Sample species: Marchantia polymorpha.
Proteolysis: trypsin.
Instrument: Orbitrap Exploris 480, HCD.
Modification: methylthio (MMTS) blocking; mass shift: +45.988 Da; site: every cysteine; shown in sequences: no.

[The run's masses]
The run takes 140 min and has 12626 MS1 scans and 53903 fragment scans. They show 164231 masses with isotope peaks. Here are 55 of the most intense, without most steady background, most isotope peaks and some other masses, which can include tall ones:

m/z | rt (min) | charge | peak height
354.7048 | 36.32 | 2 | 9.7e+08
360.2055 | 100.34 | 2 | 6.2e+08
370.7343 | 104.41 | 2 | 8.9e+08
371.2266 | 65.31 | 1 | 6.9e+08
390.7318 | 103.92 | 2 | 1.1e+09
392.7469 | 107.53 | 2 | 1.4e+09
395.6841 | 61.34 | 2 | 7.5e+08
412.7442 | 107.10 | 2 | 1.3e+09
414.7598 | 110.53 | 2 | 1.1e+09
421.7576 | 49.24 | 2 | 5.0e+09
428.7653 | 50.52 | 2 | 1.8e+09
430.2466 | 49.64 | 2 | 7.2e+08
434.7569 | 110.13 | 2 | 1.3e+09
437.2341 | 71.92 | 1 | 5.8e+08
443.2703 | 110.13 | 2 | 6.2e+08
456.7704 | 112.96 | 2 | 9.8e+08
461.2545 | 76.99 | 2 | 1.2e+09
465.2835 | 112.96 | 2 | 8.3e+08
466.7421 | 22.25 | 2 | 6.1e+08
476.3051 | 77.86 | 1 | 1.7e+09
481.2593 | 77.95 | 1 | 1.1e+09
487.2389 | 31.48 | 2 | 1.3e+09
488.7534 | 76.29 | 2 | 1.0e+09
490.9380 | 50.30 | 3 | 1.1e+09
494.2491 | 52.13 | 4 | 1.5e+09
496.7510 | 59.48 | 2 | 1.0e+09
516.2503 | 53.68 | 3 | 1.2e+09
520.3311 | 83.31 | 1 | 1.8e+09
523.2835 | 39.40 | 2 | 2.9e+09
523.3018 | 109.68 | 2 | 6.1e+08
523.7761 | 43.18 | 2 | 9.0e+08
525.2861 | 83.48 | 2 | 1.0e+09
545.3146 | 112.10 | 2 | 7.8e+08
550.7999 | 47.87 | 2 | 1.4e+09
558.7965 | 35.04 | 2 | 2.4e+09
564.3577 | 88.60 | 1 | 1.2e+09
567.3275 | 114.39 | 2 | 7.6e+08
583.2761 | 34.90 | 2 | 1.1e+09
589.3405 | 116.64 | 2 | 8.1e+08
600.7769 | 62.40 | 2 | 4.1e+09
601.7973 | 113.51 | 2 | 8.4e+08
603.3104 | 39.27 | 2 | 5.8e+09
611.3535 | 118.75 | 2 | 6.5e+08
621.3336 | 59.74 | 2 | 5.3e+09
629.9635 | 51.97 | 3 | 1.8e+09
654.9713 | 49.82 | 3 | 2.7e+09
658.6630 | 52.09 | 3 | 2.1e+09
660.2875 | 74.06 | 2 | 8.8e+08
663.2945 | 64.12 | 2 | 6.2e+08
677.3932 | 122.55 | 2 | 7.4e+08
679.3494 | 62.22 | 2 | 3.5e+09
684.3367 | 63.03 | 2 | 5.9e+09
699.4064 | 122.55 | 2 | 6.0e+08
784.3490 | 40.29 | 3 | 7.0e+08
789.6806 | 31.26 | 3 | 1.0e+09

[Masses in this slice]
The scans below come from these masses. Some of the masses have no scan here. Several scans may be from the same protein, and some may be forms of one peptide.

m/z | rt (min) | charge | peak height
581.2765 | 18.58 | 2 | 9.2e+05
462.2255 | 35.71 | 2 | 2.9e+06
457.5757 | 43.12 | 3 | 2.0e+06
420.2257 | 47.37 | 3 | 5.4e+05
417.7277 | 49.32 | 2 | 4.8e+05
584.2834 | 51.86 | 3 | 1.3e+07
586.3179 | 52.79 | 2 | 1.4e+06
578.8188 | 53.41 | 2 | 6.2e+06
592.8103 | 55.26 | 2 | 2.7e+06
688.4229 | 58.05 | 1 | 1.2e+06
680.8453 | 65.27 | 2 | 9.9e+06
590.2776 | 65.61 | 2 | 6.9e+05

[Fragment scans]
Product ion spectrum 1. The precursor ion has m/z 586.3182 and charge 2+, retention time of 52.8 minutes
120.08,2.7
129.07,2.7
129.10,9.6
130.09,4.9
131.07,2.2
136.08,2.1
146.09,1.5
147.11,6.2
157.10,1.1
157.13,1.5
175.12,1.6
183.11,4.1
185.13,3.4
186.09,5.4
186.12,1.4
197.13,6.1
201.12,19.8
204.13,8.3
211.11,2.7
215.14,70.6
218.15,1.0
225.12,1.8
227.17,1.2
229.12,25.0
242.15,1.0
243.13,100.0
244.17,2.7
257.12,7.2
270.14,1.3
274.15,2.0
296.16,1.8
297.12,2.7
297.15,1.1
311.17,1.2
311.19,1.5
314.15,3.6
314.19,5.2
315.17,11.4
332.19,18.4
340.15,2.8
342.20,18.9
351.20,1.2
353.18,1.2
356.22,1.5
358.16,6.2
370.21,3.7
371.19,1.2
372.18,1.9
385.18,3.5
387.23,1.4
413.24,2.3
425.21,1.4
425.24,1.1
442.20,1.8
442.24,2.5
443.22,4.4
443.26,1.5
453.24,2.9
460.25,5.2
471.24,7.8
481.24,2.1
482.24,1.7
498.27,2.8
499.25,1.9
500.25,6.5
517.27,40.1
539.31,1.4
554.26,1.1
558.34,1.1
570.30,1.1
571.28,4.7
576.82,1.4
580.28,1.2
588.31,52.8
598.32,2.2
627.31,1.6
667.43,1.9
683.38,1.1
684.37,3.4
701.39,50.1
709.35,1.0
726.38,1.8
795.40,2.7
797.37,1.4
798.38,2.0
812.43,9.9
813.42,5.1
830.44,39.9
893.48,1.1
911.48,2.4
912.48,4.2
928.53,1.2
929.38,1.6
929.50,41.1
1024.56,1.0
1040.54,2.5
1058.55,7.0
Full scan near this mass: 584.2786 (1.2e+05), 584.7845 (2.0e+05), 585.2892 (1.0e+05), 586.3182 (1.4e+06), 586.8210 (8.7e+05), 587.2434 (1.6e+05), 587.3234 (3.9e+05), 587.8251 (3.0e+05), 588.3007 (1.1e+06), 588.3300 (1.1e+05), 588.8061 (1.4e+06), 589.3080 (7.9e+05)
Suggested sequence: LEVELAGQQGK [99%]
Source protein: Phospholipid/glycerol acyltransferase domain-containing protein (AXG93_517s1040, A0A176VJU8)
Labelled peaks: internal-AG (129.07), y1-H2O (129.10), y1-NH3 (130.09), y1 (147.11), internal-LA-CO (157.13), internal-LA (185.13), internal-GQ (186.09), y2-H2O (186.12), internal-EV-CO (201.12), y2 (204.13), internal-EV-H2O (211.11), a2 (215.14), b2-H2O (225.12), internal-EV (229.12), internal-LAG (242.15), b2 (243.13), internal-QQ (257.12), y3-NH3 (315.17), y3 (332.19), internal-EVE-H2O (340.15), b3 (342.20), y7++ (351.20), internal-EVE (358.16), internal-LAGQ (370.21), internal-ELAG (371.19), internal-AGQQ (385.18), internal-VELA (413.24), y4-H2O (442.24), b4-H2O (453.24), y4 (460.25), b4 (471.24), y5-NH3 (500.25), y5 (517.27), y6-NH3 (571.28), y6 (588.31), y7-NH3 (684.37), y7 (701.39), y8-H2O (812.43), y8-NH3 (813.42), y8 (830.44), y9-NH3 (912.48), y9 (929.50), y10-H2O (1040.54), y10 (1058.55)

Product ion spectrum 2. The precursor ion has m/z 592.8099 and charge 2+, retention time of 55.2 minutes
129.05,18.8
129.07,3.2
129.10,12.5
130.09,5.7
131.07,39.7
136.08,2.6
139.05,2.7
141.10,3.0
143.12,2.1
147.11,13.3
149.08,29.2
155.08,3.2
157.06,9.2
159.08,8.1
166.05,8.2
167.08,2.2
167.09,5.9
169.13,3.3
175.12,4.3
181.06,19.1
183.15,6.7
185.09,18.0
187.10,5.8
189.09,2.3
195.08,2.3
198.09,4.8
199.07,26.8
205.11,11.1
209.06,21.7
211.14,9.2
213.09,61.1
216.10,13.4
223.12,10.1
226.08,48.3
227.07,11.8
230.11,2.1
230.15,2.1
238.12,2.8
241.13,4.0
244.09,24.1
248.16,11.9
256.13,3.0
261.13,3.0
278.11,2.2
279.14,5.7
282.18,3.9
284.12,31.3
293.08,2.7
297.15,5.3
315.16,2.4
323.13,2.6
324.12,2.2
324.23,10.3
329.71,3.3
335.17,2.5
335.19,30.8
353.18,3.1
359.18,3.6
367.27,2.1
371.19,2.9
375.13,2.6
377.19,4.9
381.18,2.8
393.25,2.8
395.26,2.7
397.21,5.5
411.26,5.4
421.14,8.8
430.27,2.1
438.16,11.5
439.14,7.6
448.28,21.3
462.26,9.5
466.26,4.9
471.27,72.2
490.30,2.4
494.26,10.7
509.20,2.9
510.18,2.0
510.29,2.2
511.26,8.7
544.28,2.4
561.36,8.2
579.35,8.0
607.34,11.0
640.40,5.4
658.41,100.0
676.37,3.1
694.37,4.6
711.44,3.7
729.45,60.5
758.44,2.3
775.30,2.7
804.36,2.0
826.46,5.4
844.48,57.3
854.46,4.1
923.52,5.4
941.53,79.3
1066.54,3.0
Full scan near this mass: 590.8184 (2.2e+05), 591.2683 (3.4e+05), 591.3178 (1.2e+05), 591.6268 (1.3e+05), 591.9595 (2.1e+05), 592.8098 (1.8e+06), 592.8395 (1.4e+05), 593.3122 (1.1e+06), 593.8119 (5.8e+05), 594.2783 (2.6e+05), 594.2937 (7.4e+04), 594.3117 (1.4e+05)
Suggested sequence: ENPDAPLLSTK [99%]
Source protein: Phospholipid/glycerol acyltransferase domain-containing protein (AXG93_517s1040, A0A176VJU8)
Labelled peaks: y1-H2O (129.10), y1-NH3 (130.09), y1 (147.11), internal-PL-CO (183.15), internal-PD-CO (185.09), internal-ST (189.09), internal-PL (211.14), internal-PD (213.09), a2 (216.10), b2-H2O (226.08), b2-NH3 (227.07), y2-H2O (230.15), b2 (244.09), y2 (248.16), internal-APL (282.18), internal-PDA (284.12), b3-H2O (323.13), b3-NH3 (324.12), internal-PLL (324.23), y6++ (329.71), y3 (335.19), internal-PDAP (381.18), internal-APLL (395.26), internal-DAPL (397.21), internal-PLLS (411.26), y4-H2O (430.27), b4-H2O (438.16), b4-NH3 (439.14), y4 (448.28), y9-H2O++ (462.26), y9++ (471.27), internal-PDAPL (494.26), b5-H2O (509.20), b5-NH3 (510.18), y5 (561.36), internal-PDAPLL (607.34), y6-H2O (640.40), y6 (658.41), y7-H2O (711.44), y7 (729.45), y8-H2O (826.46), y8 (844.48), y9-H2O (923.52), y9 (941.53)

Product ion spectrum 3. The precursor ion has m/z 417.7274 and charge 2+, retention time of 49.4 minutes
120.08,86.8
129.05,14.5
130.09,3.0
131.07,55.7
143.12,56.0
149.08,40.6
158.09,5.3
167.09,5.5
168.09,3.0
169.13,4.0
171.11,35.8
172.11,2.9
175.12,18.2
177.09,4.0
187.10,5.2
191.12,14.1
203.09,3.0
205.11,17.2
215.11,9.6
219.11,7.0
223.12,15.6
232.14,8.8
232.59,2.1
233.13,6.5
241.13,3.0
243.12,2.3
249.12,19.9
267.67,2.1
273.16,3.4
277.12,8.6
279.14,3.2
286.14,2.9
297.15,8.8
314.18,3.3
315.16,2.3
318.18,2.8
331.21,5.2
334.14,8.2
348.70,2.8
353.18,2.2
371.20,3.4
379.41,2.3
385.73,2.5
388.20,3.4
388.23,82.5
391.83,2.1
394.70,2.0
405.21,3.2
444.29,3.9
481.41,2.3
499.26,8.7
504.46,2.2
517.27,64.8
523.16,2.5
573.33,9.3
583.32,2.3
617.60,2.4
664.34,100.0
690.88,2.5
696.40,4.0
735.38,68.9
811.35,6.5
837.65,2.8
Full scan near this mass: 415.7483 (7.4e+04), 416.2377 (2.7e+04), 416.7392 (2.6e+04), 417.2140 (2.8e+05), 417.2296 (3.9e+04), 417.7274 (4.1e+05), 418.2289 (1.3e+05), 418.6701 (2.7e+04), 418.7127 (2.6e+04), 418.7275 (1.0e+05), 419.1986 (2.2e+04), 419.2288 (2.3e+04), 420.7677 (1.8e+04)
Suggested sequence: VAFEGVGR [99%]
Source protein: Uncharacterized protein (Mp_5g00410, A0AAF6BDF8)
Labelled peaks: immonium F (120.08), a2 (143.12), y1-NH3 (158.09), b2 (171.11), y1 (175.12), internal-AF-CO (191.12), y2-NH3 (215.11), internal-AF (219.11), y2 (232.14), internal-FE-CO (249.12), internal-FE (277.12), internal-EGV (286.14), y3-NH3 (314.18), b3 (318.18), y3 (331.21), internal-FEG (334.14), y4-NH3 (371.20), y4 (388.23), y5-H2O (499.26), y5 (517.27), y6 (664.34), y7 (735.38)

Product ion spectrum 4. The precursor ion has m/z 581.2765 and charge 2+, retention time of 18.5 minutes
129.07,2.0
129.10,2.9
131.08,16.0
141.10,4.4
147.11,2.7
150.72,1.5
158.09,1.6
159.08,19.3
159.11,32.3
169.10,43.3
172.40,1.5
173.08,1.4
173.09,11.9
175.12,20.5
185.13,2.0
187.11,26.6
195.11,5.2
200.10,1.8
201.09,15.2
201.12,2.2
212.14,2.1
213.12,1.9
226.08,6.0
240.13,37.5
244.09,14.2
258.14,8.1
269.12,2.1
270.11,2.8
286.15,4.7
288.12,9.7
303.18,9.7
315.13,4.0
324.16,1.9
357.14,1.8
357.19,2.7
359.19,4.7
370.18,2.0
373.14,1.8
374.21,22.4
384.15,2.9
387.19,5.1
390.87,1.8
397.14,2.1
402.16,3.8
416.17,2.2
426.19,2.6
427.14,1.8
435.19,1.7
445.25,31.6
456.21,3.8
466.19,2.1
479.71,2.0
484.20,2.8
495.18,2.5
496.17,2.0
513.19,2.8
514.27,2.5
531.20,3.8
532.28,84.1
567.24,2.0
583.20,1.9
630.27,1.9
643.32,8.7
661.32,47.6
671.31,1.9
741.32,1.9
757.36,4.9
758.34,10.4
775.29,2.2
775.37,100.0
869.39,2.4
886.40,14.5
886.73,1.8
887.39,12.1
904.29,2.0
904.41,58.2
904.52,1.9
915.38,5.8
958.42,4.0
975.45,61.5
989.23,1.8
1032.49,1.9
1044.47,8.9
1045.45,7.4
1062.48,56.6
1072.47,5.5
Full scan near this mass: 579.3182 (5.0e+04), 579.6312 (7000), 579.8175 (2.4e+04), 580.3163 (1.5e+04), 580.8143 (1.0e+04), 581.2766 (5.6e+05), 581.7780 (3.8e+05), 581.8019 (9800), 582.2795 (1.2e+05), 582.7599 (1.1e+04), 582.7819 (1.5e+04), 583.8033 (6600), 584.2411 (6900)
Suggested sequence: VSAENESAAQR [99%]
Source protein: Phospholipid/glycerol acyltransferase domain-containing protein (AXG93_517s1040, A0A176VJU8)
Labelled peaks: internal-SA-CO (131.08), y1-NH3 (158.09), internal-SA (159.08), a2 (159.11), b2-H2O (169.10), internal-AE-CO (173.09), y1 (175.12), b2 (187.11), internal-AQ (200.10), internal-AE (201.09), internal-EN-H2O (226.08), b3-H2O (240.13), internal-EN (244.09), b3 (258.14), internal-SAE-H2O (270.11), y2-NH3 (286.15), internal-SAE (288.12), y2 (303.18), internal-AEN (315.13), y3-NH3 (357.19), a4 (359.19), internal-ENE (373.14), y3 (374.21), b4 (387.19), internal-SAEN (402.16), y4 (445.25), y9-NH3++ (479.71), b5-NH3 (484.20), y5-H2O (514.27), y5 (532.28), b6 (630.27), y6-H2O (643.32), y6 (661.32), y7-H2O (757.36), y7-NH3 (758.34), y7 (775.37), y8-H2O (886.40), y8-NH3 (887.39), y8 (904.41), y9-NH3 (958.42), y9 (975.45), y10-H2O (1044.47), y10-NH3 (1045.45), y10 (1062.48)

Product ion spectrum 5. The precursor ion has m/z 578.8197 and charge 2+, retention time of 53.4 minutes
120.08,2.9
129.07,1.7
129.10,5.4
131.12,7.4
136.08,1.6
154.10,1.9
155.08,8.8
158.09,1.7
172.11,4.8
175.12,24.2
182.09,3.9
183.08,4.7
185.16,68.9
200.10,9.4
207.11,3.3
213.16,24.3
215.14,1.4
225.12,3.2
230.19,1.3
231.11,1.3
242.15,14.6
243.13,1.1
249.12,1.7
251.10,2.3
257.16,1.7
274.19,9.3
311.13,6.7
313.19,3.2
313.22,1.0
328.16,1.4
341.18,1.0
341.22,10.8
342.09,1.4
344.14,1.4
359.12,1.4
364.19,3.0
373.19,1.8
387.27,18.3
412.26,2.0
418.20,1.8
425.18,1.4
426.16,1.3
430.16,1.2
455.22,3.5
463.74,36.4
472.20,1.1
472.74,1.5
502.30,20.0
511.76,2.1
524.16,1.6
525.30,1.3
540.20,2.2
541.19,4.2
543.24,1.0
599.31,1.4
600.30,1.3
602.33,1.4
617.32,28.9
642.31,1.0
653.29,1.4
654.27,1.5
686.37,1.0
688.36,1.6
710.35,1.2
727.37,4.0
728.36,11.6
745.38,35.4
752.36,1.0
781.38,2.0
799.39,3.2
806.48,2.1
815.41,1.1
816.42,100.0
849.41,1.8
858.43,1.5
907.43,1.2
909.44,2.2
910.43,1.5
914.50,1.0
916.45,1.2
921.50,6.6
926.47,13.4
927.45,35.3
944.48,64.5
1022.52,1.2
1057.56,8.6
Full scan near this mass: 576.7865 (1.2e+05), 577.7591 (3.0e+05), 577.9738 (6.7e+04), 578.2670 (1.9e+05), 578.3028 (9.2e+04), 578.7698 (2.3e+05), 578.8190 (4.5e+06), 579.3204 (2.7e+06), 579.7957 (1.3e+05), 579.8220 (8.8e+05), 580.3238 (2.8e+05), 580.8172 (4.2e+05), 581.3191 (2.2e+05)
Suggested sequence: VLQAQDDLVR [99%]
Source protein: V-type proton ATPase subunit E (AXG93_2742s1030, A0A176VF51)
Labelled peaks: y1-NH3 (158.09), internal-QA-CO (172.11), y1 (175.12), a2 (185.16), internal-QA (200.10), b2 (213.16), internal-LQ (242.15), y2-NH3 (257.16), y2 (274.19), internal-LQA (313.19), a3 (313.22), internal-QAQ (328.16), b3 (341.22), internal-DDL (344.14), internal-QDD (359.12), y6-H2O++ (364.19), y6++ (373.19), y3 (387.27), b4 (412.26), internal-AQDD (430.16), y8-H2O++ (463.74), internal-QDDL (472.20), y8++ (472.74), y4 (502.30), y5-H2O (599.31), y5-NH3 (600.30), y5 (617.32), y6-H2O (727.37), y6-NH3 (728.36), y6 (745.38), b7-H2O (752.36), y7-NH3 (799.39), y7 (816.42), y8-H2O (926.47), y8-NH3 (927.45), y8 (944.48), y9 (1057.56)

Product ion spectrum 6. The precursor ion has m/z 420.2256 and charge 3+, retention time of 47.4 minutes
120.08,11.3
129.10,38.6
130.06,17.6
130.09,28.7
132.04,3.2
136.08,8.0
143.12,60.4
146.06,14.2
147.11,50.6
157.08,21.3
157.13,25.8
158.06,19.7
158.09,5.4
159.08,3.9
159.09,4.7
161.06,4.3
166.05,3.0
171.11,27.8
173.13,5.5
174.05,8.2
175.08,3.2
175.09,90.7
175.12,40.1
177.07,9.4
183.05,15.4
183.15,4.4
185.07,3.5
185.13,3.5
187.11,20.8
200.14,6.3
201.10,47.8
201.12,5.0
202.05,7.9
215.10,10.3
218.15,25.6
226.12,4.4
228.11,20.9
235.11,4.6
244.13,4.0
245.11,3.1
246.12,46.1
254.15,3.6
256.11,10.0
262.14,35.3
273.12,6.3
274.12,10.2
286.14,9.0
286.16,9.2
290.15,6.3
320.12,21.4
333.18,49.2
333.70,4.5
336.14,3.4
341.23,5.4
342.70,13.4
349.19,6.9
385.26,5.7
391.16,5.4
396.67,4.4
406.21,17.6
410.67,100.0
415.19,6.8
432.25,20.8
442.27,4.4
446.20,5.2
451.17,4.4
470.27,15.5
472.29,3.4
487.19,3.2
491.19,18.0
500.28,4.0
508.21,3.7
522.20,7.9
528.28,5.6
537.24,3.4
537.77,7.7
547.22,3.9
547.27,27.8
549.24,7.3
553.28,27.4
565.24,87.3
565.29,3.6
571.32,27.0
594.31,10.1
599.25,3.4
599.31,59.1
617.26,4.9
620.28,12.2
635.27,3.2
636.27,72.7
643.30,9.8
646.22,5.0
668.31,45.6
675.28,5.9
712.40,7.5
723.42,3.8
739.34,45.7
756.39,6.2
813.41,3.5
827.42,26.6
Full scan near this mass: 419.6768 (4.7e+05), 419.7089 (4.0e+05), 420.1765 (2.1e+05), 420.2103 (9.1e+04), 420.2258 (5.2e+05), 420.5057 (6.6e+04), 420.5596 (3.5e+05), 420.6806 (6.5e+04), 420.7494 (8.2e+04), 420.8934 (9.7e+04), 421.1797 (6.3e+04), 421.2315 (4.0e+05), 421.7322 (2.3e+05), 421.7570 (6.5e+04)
Suggested sequence: ALREELDVADK [99%]
Source protein: Uncharacterized protein (AXG93_2015s1250, A0A176W2V6)
Labelled peaks: y1-H2O (129.10), y1-NH3 (130.09), y1 (147.11), a2 (157.13), b2 (185.13), y2-H2O (244.13), y2-NH3 (245.11), y2 (262.14), y3 (333.18), b3 (341.23), internal-REE (415.19), y4 (432.25), a4 (442.27), b4 (470.27), internal-LREE (528.28), y9++ (537.77), y5 (547.27), a5 (571.32), y10++ (594.31), b5 (599.31), b6 (712.40), b7 (827.42)
Probably co-isolated: VADFGMAK [z=2] - b2 (171.11), y2 (218.15), b3 (286.14), y3 (349.19), y4 (406.21), y5 (553.28), y6 (668.31), y7 (739.34)

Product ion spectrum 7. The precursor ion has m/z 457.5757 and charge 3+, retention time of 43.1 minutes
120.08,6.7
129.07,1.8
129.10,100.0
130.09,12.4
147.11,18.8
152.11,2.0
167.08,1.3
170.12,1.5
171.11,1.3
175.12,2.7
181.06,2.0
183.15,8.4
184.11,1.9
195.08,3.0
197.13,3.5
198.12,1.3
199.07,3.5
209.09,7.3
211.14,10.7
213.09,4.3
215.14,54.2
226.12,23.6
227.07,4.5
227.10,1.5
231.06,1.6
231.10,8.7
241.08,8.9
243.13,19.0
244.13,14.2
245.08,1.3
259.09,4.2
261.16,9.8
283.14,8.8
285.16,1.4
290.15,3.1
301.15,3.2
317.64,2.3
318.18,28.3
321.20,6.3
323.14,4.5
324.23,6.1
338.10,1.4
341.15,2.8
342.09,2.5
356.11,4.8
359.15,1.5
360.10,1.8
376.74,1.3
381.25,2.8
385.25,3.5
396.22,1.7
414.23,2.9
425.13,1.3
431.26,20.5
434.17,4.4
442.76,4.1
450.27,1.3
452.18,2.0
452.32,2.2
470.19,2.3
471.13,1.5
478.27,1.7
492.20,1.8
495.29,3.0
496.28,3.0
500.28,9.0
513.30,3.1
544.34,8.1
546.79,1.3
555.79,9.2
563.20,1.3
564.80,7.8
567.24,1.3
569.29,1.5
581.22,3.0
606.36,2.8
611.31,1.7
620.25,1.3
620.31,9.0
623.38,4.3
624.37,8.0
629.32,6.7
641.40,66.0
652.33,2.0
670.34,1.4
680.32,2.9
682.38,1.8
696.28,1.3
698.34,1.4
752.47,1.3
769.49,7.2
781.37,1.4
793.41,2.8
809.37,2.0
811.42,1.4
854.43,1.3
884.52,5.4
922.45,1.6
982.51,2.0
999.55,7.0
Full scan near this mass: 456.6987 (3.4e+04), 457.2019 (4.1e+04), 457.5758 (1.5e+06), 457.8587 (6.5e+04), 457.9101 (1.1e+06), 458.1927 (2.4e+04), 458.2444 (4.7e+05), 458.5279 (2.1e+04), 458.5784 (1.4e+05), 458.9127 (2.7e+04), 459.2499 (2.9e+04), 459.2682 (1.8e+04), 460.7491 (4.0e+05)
Suggested sequence: LEEDDKPLLGNK [99%]
Source protein: Phospholipid/glycerol acyltransferase domain-containing protein (AXG93_517s1040, A0A176VJU8)
Labelled peaks: y1-H2O (129.10), y1-NH3 (130.09), y1 (147.11), internal-LG (171.11), internal-PL-CO (183.15), internal-PL (211.14), a2 (215.14), internal-ED-H2O (227.07), internal-DD (231.06), internal-EE-CO (231.10), internal-EE-H2O (241.08), b2 (243.13), y2-NH3 (244.13), internal-ED (245.08), internal-EE (259.09), y2 (261.16), internal-LGN (285.16), y3-NH3 (301.15), y3 (318.18), y6++ (321.20), internal-PLL (324.23), internal-EDD-H2O (342.09), internal-DDK (359.15), internal-EDD (360.10), y7-NH3++ (376.74), internal-PLLG (381.25), y7++ (385.25), y4-NH3 (414.23), y4 (431.26), y8++ (442.76), internal-KPLL (452.32), internal-PLLGN (495.29), y9++ (500.28), y5 (544.34), b10-H2O++ (546.79), b10++ (555.79), y10++ (564.80), y11-H2O++ (620.31), y6-NH3 (624.37), y11++ (629.32), y6 (641.40), y7-NH3 (752.47), y7 (769.49), b7-H2O (809.37), y8 (884.52), b8-H2O (922.45), y9-NH3 (982.51), y9 (999.55)

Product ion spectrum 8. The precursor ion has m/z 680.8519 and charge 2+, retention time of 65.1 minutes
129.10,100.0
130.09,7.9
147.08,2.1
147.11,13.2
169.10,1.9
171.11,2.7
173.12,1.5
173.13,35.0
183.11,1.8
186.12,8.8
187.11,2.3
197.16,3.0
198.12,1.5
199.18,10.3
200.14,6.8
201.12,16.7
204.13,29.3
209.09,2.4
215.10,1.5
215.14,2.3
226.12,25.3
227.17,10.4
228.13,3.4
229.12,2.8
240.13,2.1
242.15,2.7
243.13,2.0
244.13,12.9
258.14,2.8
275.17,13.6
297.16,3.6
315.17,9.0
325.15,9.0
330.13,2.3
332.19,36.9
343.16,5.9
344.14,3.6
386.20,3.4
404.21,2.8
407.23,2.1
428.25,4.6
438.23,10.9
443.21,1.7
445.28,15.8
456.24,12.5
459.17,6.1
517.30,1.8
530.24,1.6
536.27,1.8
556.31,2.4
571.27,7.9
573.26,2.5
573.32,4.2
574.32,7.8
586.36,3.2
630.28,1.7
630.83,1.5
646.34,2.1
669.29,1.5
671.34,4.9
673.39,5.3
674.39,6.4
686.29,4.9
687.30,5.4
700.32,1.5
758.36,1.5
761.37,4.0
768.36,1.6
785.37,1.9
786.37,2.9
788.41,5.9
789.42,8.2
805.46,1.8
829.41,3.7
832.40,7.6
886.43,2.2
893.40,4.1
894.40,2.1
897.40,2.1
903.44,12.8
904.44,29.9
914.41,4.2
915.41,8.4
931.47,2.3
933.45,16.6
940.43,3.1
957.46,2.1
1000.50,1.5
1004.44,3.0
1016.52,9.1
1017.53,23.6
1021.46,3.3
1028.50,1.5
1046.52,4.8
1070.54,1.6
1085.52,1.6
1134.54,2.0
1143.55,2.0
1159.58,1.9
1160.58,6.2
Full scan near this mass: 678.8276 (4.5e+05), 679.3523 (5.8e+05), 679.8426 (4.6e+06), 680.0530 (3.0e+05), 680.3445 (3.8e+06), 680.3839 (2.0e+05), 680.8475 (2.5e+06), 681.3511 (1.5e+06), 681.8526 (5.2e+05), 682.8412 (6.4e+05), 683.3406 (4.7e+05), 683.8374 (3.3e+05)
Suggested sequence: SINLTADEIEQK [99%]
Source protein: Uncharacterized protein (Mp_5g00410, A0AAF6BDF8)
Labelled peaks: y1-H2O (129.10), y1-NH3 (130.09), y1 (147.11), a2 (173.13), b2-H2O (183.11), b2 (201.12), y2-NH3 (258.14), y2 (275.17), b3-H2O (297.16), b3 (315.17), y3-H2O (386.20), y3 (404.21), b4 (428.25), y4 (517.30), y5 (646.34), y6 (761.37), y7 (832.40), y8 (933.45), y10-NH3 (1143.55), y10 (1160.58)

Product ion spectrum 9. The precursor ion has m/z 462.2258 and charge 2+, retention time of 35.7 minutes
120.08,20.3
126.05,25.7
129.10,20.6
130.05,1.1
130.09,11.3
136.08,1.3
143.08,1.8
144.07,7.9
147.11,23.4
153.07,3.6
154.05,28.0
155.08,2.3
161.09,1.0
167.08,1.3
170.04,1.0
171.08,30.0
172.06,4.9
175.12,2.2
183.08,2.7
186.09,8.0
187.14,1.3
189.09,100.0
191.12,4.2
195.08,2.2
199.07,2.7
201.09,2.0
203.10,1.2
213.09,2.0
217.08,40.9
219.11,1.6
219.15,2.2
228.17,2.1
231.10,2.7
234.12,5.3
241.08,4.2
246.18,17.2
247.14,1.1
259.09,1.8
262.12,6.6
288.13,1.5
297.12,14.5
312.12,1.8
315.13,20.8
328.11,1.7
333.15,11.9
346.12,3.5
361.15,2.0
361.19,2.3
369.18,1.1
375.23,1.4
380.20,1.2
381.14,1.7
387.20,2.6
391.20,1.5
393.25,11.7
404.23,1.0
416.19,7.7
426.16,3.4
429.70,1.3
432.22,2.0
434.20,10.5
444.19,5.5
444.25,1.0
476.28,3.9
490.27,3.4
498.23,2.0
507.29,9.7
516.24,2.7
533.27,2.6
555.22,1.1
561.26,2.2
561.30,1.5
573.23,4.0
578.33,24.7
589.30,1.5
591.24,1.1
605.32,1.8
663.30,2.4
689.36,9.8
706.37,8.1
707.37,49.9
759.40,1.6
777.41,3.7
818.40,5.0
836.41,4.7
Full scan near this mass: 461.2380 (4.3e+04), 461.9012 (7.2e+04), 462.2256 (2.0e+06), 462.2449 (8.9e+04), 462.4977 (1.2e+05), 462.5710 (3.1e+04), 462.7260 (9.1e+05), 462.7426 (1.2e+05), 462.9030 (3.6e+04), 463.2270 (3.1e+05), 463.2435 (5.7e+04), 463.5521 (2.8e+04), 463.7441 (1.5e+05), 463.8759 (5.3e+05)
Suggested sequence: SEEANFVK [99%]
Source protein: ABC transporter domain-containing protein (AXG93_2619s1120, A0A176VL38)
Labelled peaks: immonium F (120.08), y1-H2O (129.10), y1-NH3 (130.09), y1 (147.11), internal-EA-H2O (183.08), internal-AN (186.09), a2 (189.09), b2-H2O (199.07), internal-EA (201.09), b2 (217.08), internal-FV-CO (219.15), y2-H2O (228.17), internal-EE-CO (231.10), internal-NF-CO (234.12), internal-EE-H2O (241.08), y2 (246.18), internal-FV (247.14), internal-EE (259.09), internal-NF (262.12), internal-EAN-H2O (297.12), internal-EAN (315.13), b3-H2O (328.11), internal-ANF (333.15), b3 (346.12), internal-NFV (361.19), y3 (393.25), internal-ANFV (432.22), y4-NH3 (490.27), y4 (507.29), y5-NH3 (561.30), y5 (578.33), y6-H2O (689.36), y6 (707.37), y7-H2O (818.40), y7 (836.41)

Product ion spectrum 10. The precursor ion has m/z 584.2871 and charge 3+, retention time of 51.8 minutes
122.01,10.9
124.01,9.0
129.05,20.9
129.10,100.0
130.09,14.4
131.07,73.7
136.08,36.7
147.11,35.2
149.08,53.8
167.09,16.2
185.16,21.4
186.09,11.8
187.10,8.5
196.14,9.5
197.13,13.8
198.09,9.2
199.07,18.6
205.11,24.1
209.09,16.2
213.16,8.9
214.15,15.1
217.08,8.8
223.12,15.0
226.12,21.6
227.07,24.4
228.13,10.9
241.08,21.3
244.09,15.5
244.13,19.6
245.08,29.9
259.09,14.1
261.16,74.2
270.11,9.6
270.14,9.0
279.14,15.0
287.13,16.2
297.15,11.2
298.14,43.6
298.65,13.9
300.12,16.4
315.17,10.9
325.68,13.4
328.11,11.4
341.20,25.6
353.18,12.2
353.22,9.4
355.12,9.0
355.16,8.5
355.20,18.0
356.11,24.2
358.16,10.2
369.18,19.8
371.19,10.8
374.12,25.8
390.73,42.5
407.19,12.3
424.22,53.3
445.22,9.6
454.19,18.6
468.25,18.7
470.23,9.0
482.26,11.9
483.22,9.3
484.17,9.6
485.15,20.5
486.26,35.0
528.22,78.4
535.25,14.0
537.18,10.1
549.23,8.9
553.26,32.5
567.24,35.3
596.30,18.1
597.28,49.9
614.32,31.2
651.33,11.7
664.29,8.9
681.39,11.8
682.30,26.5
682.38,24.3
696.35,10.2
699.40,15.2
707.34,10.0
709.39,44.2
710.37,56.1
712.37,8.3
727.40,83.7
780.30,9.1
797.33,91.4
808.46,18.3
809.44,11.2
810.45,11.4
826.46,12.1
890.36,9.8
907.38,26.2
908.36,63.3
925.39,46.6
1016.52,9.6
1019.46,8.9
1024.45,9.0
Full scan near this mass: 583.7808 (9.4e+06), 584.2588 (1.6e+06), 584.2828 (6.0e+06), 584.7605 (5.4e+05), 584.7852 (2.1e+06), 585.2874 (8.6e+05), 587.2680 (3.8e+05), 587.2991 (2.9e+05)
Suggested sequence: QLKEDLVQDEEYNK [99%]
Source protein: ABC transporter domain-containing protein (AXG93_2619s1120, A0A176VL38)
Labelled peaks: y1-H2O (129.10), y1-NH3 (130.09), immonium Y (136.08), y1 (147.11), internal-LV-CO (185.16), internal-LV (213.16), a2 (214.15), internal-ED-CO (217.08), internal-ED-H2O (227.07), internal-VQ (228.13), internal-EE-H2O (241.08), internal-QD (244.09), y2-NH3 (244.13), internal-ED (245.08), internal-EE (259.09), y2 (261.16), b5-H2O++ (298.65), b3-NH3 (353.22), b6-H2O++ (355.20), internal-DEE-H2O (356.11), internal-EDL (358.16), internal-DEE (374.12), y3-NH3 (407.19), y3 (424.22), y7-H2O++ (454.19), b4-NH3 (482.26), internal-LKED (486.26), y4-H2O (535.25), internal-DEEY (537.18), y4 (553.26), b5-H2O (596.30), b5-NH3 (597.28), b5 (614.32), y5-H2O (664.29), y5 (682.30), a6 (699.40), b6-H2O (709.39), b6-NH3 (710.37), b6 (727.40), y6-NH3 (780.30), y6 (797.33), b7-H2O (808.46), b7-NH3 (809.44), b7-NH3 isotope (810.45), b7 (826.46), y7-H2O (907.38), y7-NH3 (908.36), y7 (925.39), y8 (1024.45)

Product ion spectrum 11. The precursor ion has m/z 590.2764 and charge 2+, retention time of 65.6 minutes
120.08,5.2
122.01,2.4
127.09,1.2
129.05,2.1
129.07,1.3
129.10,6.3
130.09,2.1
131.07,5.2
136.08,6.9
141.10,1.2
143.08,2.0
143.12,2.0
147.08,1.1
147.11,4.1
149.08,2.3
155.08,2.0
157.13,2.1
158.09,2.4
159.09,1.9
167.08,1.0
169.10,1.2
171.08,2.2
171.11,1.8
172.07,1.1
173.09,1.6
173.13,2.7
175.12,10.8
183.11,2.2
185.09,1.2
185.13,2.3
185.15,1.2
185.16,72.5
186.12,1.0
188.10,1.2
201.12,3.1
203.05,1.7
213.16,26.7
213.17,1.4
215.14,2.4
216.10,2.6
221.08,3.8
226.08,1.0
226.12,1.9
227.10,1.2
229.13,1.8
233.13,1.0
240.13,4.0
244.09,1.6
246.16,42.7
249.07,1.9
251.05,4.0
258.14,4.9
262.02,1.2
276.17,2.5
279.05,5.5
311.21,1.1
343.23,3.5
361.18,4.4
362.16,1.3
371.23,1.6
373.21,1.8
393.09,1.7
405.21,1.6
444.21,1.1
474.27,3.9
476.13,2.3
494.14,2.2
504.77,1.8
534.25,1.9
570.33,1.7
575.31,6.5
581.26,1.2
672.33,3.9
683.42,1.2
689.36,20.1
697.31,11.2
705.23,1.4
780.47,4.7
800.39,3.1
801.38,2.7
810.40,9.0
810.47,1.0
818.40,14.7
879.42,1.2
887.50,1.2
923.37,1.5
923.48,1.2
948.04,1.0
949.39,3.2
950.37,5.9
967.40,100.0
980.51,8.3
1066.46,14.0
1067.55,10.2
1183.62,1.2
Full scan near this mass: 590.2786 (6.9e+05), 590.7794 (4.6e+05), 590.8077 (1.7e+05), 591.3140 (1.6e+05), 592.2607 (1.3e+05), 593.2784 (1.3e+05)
Suggested sequence: IVCENTLDAR [99%]
Source protein: V-type proton ATPase subunit E (AXG93_2742s1030, A0A176VF51)
Labelled peaks: y1-NH3 (158.09), y1 (175.12), a2 (185.16), internal-NT-CO (188.10), b2 (213.16), internal-TL (215.14), internal-NT (216.10), internal-VC-CO (221.08), internal-EN-H2O (226.08), y2-NH3 (229.13), internal-EN (244.09), y2 (246.16), internal-VC (249.07), internal-CE-CO (251.05), internal-CE (279.05), y3 (361.18), b3 (362.16), internal-CEN (393.09), y4 (474.27), internal-CENT (494.14), y5 (575.31), y6-NH3 (672.33), y6 (689.36), y7-H2O (800.39), y7 (818.40), y8-H2O (949.39), y8-NH3 (950.37), y8 (967.40), y9 (1066.46)

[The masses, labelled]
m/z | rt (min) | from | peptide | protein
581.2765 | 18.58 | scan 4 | VSAENESAAQR | Phospholipid/glycerol acyltransferase domain-containing protein (A0A176VJU8)
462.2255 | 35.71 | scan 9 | SEEANFVK | ABC transporter domain-containing protein (A0A176VL38)
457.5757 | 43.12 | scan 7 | LEEDDKPLLGNK | Phospholipid/glycerol acyltransferase domain-containing protein (A0A176VJU8)
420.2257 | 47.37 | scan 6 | ALREELDVADK | Uncharacterized protein (A0A176W2V6)
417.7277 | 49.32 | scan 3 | VAFEGVGR | Uncharacterized protein (A0AAF6BDF8)
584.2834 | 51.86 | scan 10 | QLKEDLVQDEEYNK | ABC transporter domain-containing protein (A0A176VL38)
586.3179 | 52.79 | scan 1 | LEVELAGQQGK | Phospholipid/glycerol acyltransferase domain-containing protein (A0A176VJU8)
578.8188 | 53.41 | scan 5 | VLQAQDDLVR | V-type proton ATPase subunit E (A0A176VF51)
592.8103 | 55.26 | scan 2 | ENPDAPLLSTK | Phospholipid/glycerol acyltransferase domain-containing protein (A0A176VJU8)
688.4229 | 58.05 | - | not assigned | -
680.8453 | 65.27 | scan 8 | SINLTADEIEQK | Uncharacterized protein (A0AAF6BDF8)
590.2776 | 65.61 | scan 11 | IVCENTLDAR | V-type proton ATPase subunit E (A0A176VF51)

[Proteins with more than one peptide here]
- Scans 1, 2, 4 and 7: 4 peptides of Phospholipid/glycerol acyltransferase domain-containing protein (AXG93_517s1040, A0A176VJU8). These scans cover residues 7-17, 34-44, 69-79 and 89-100 of its 486 residues.
- Scans 3 and 8: 2 peptides of Uncharacterized protein (Mp_5g00410, A0AAF6BDF8). These scans cover residues 183-190 and 1121-1132 of its 1152 residues.
- Scans 5 and 11: 2 peptides of V-type proton ATPase subunit E (AXG93_2742s1030, A0A176VF51). These scans cover residues 81-90 and 198-207 of its 230 residues.
- Scans 9 and 10: 2 peptides of ABC transporter domain-containing protein (AXG93_2619s1120, A0A176VL38). These scans cover residues 755-762 and 1299-1312 of its 1574 residues.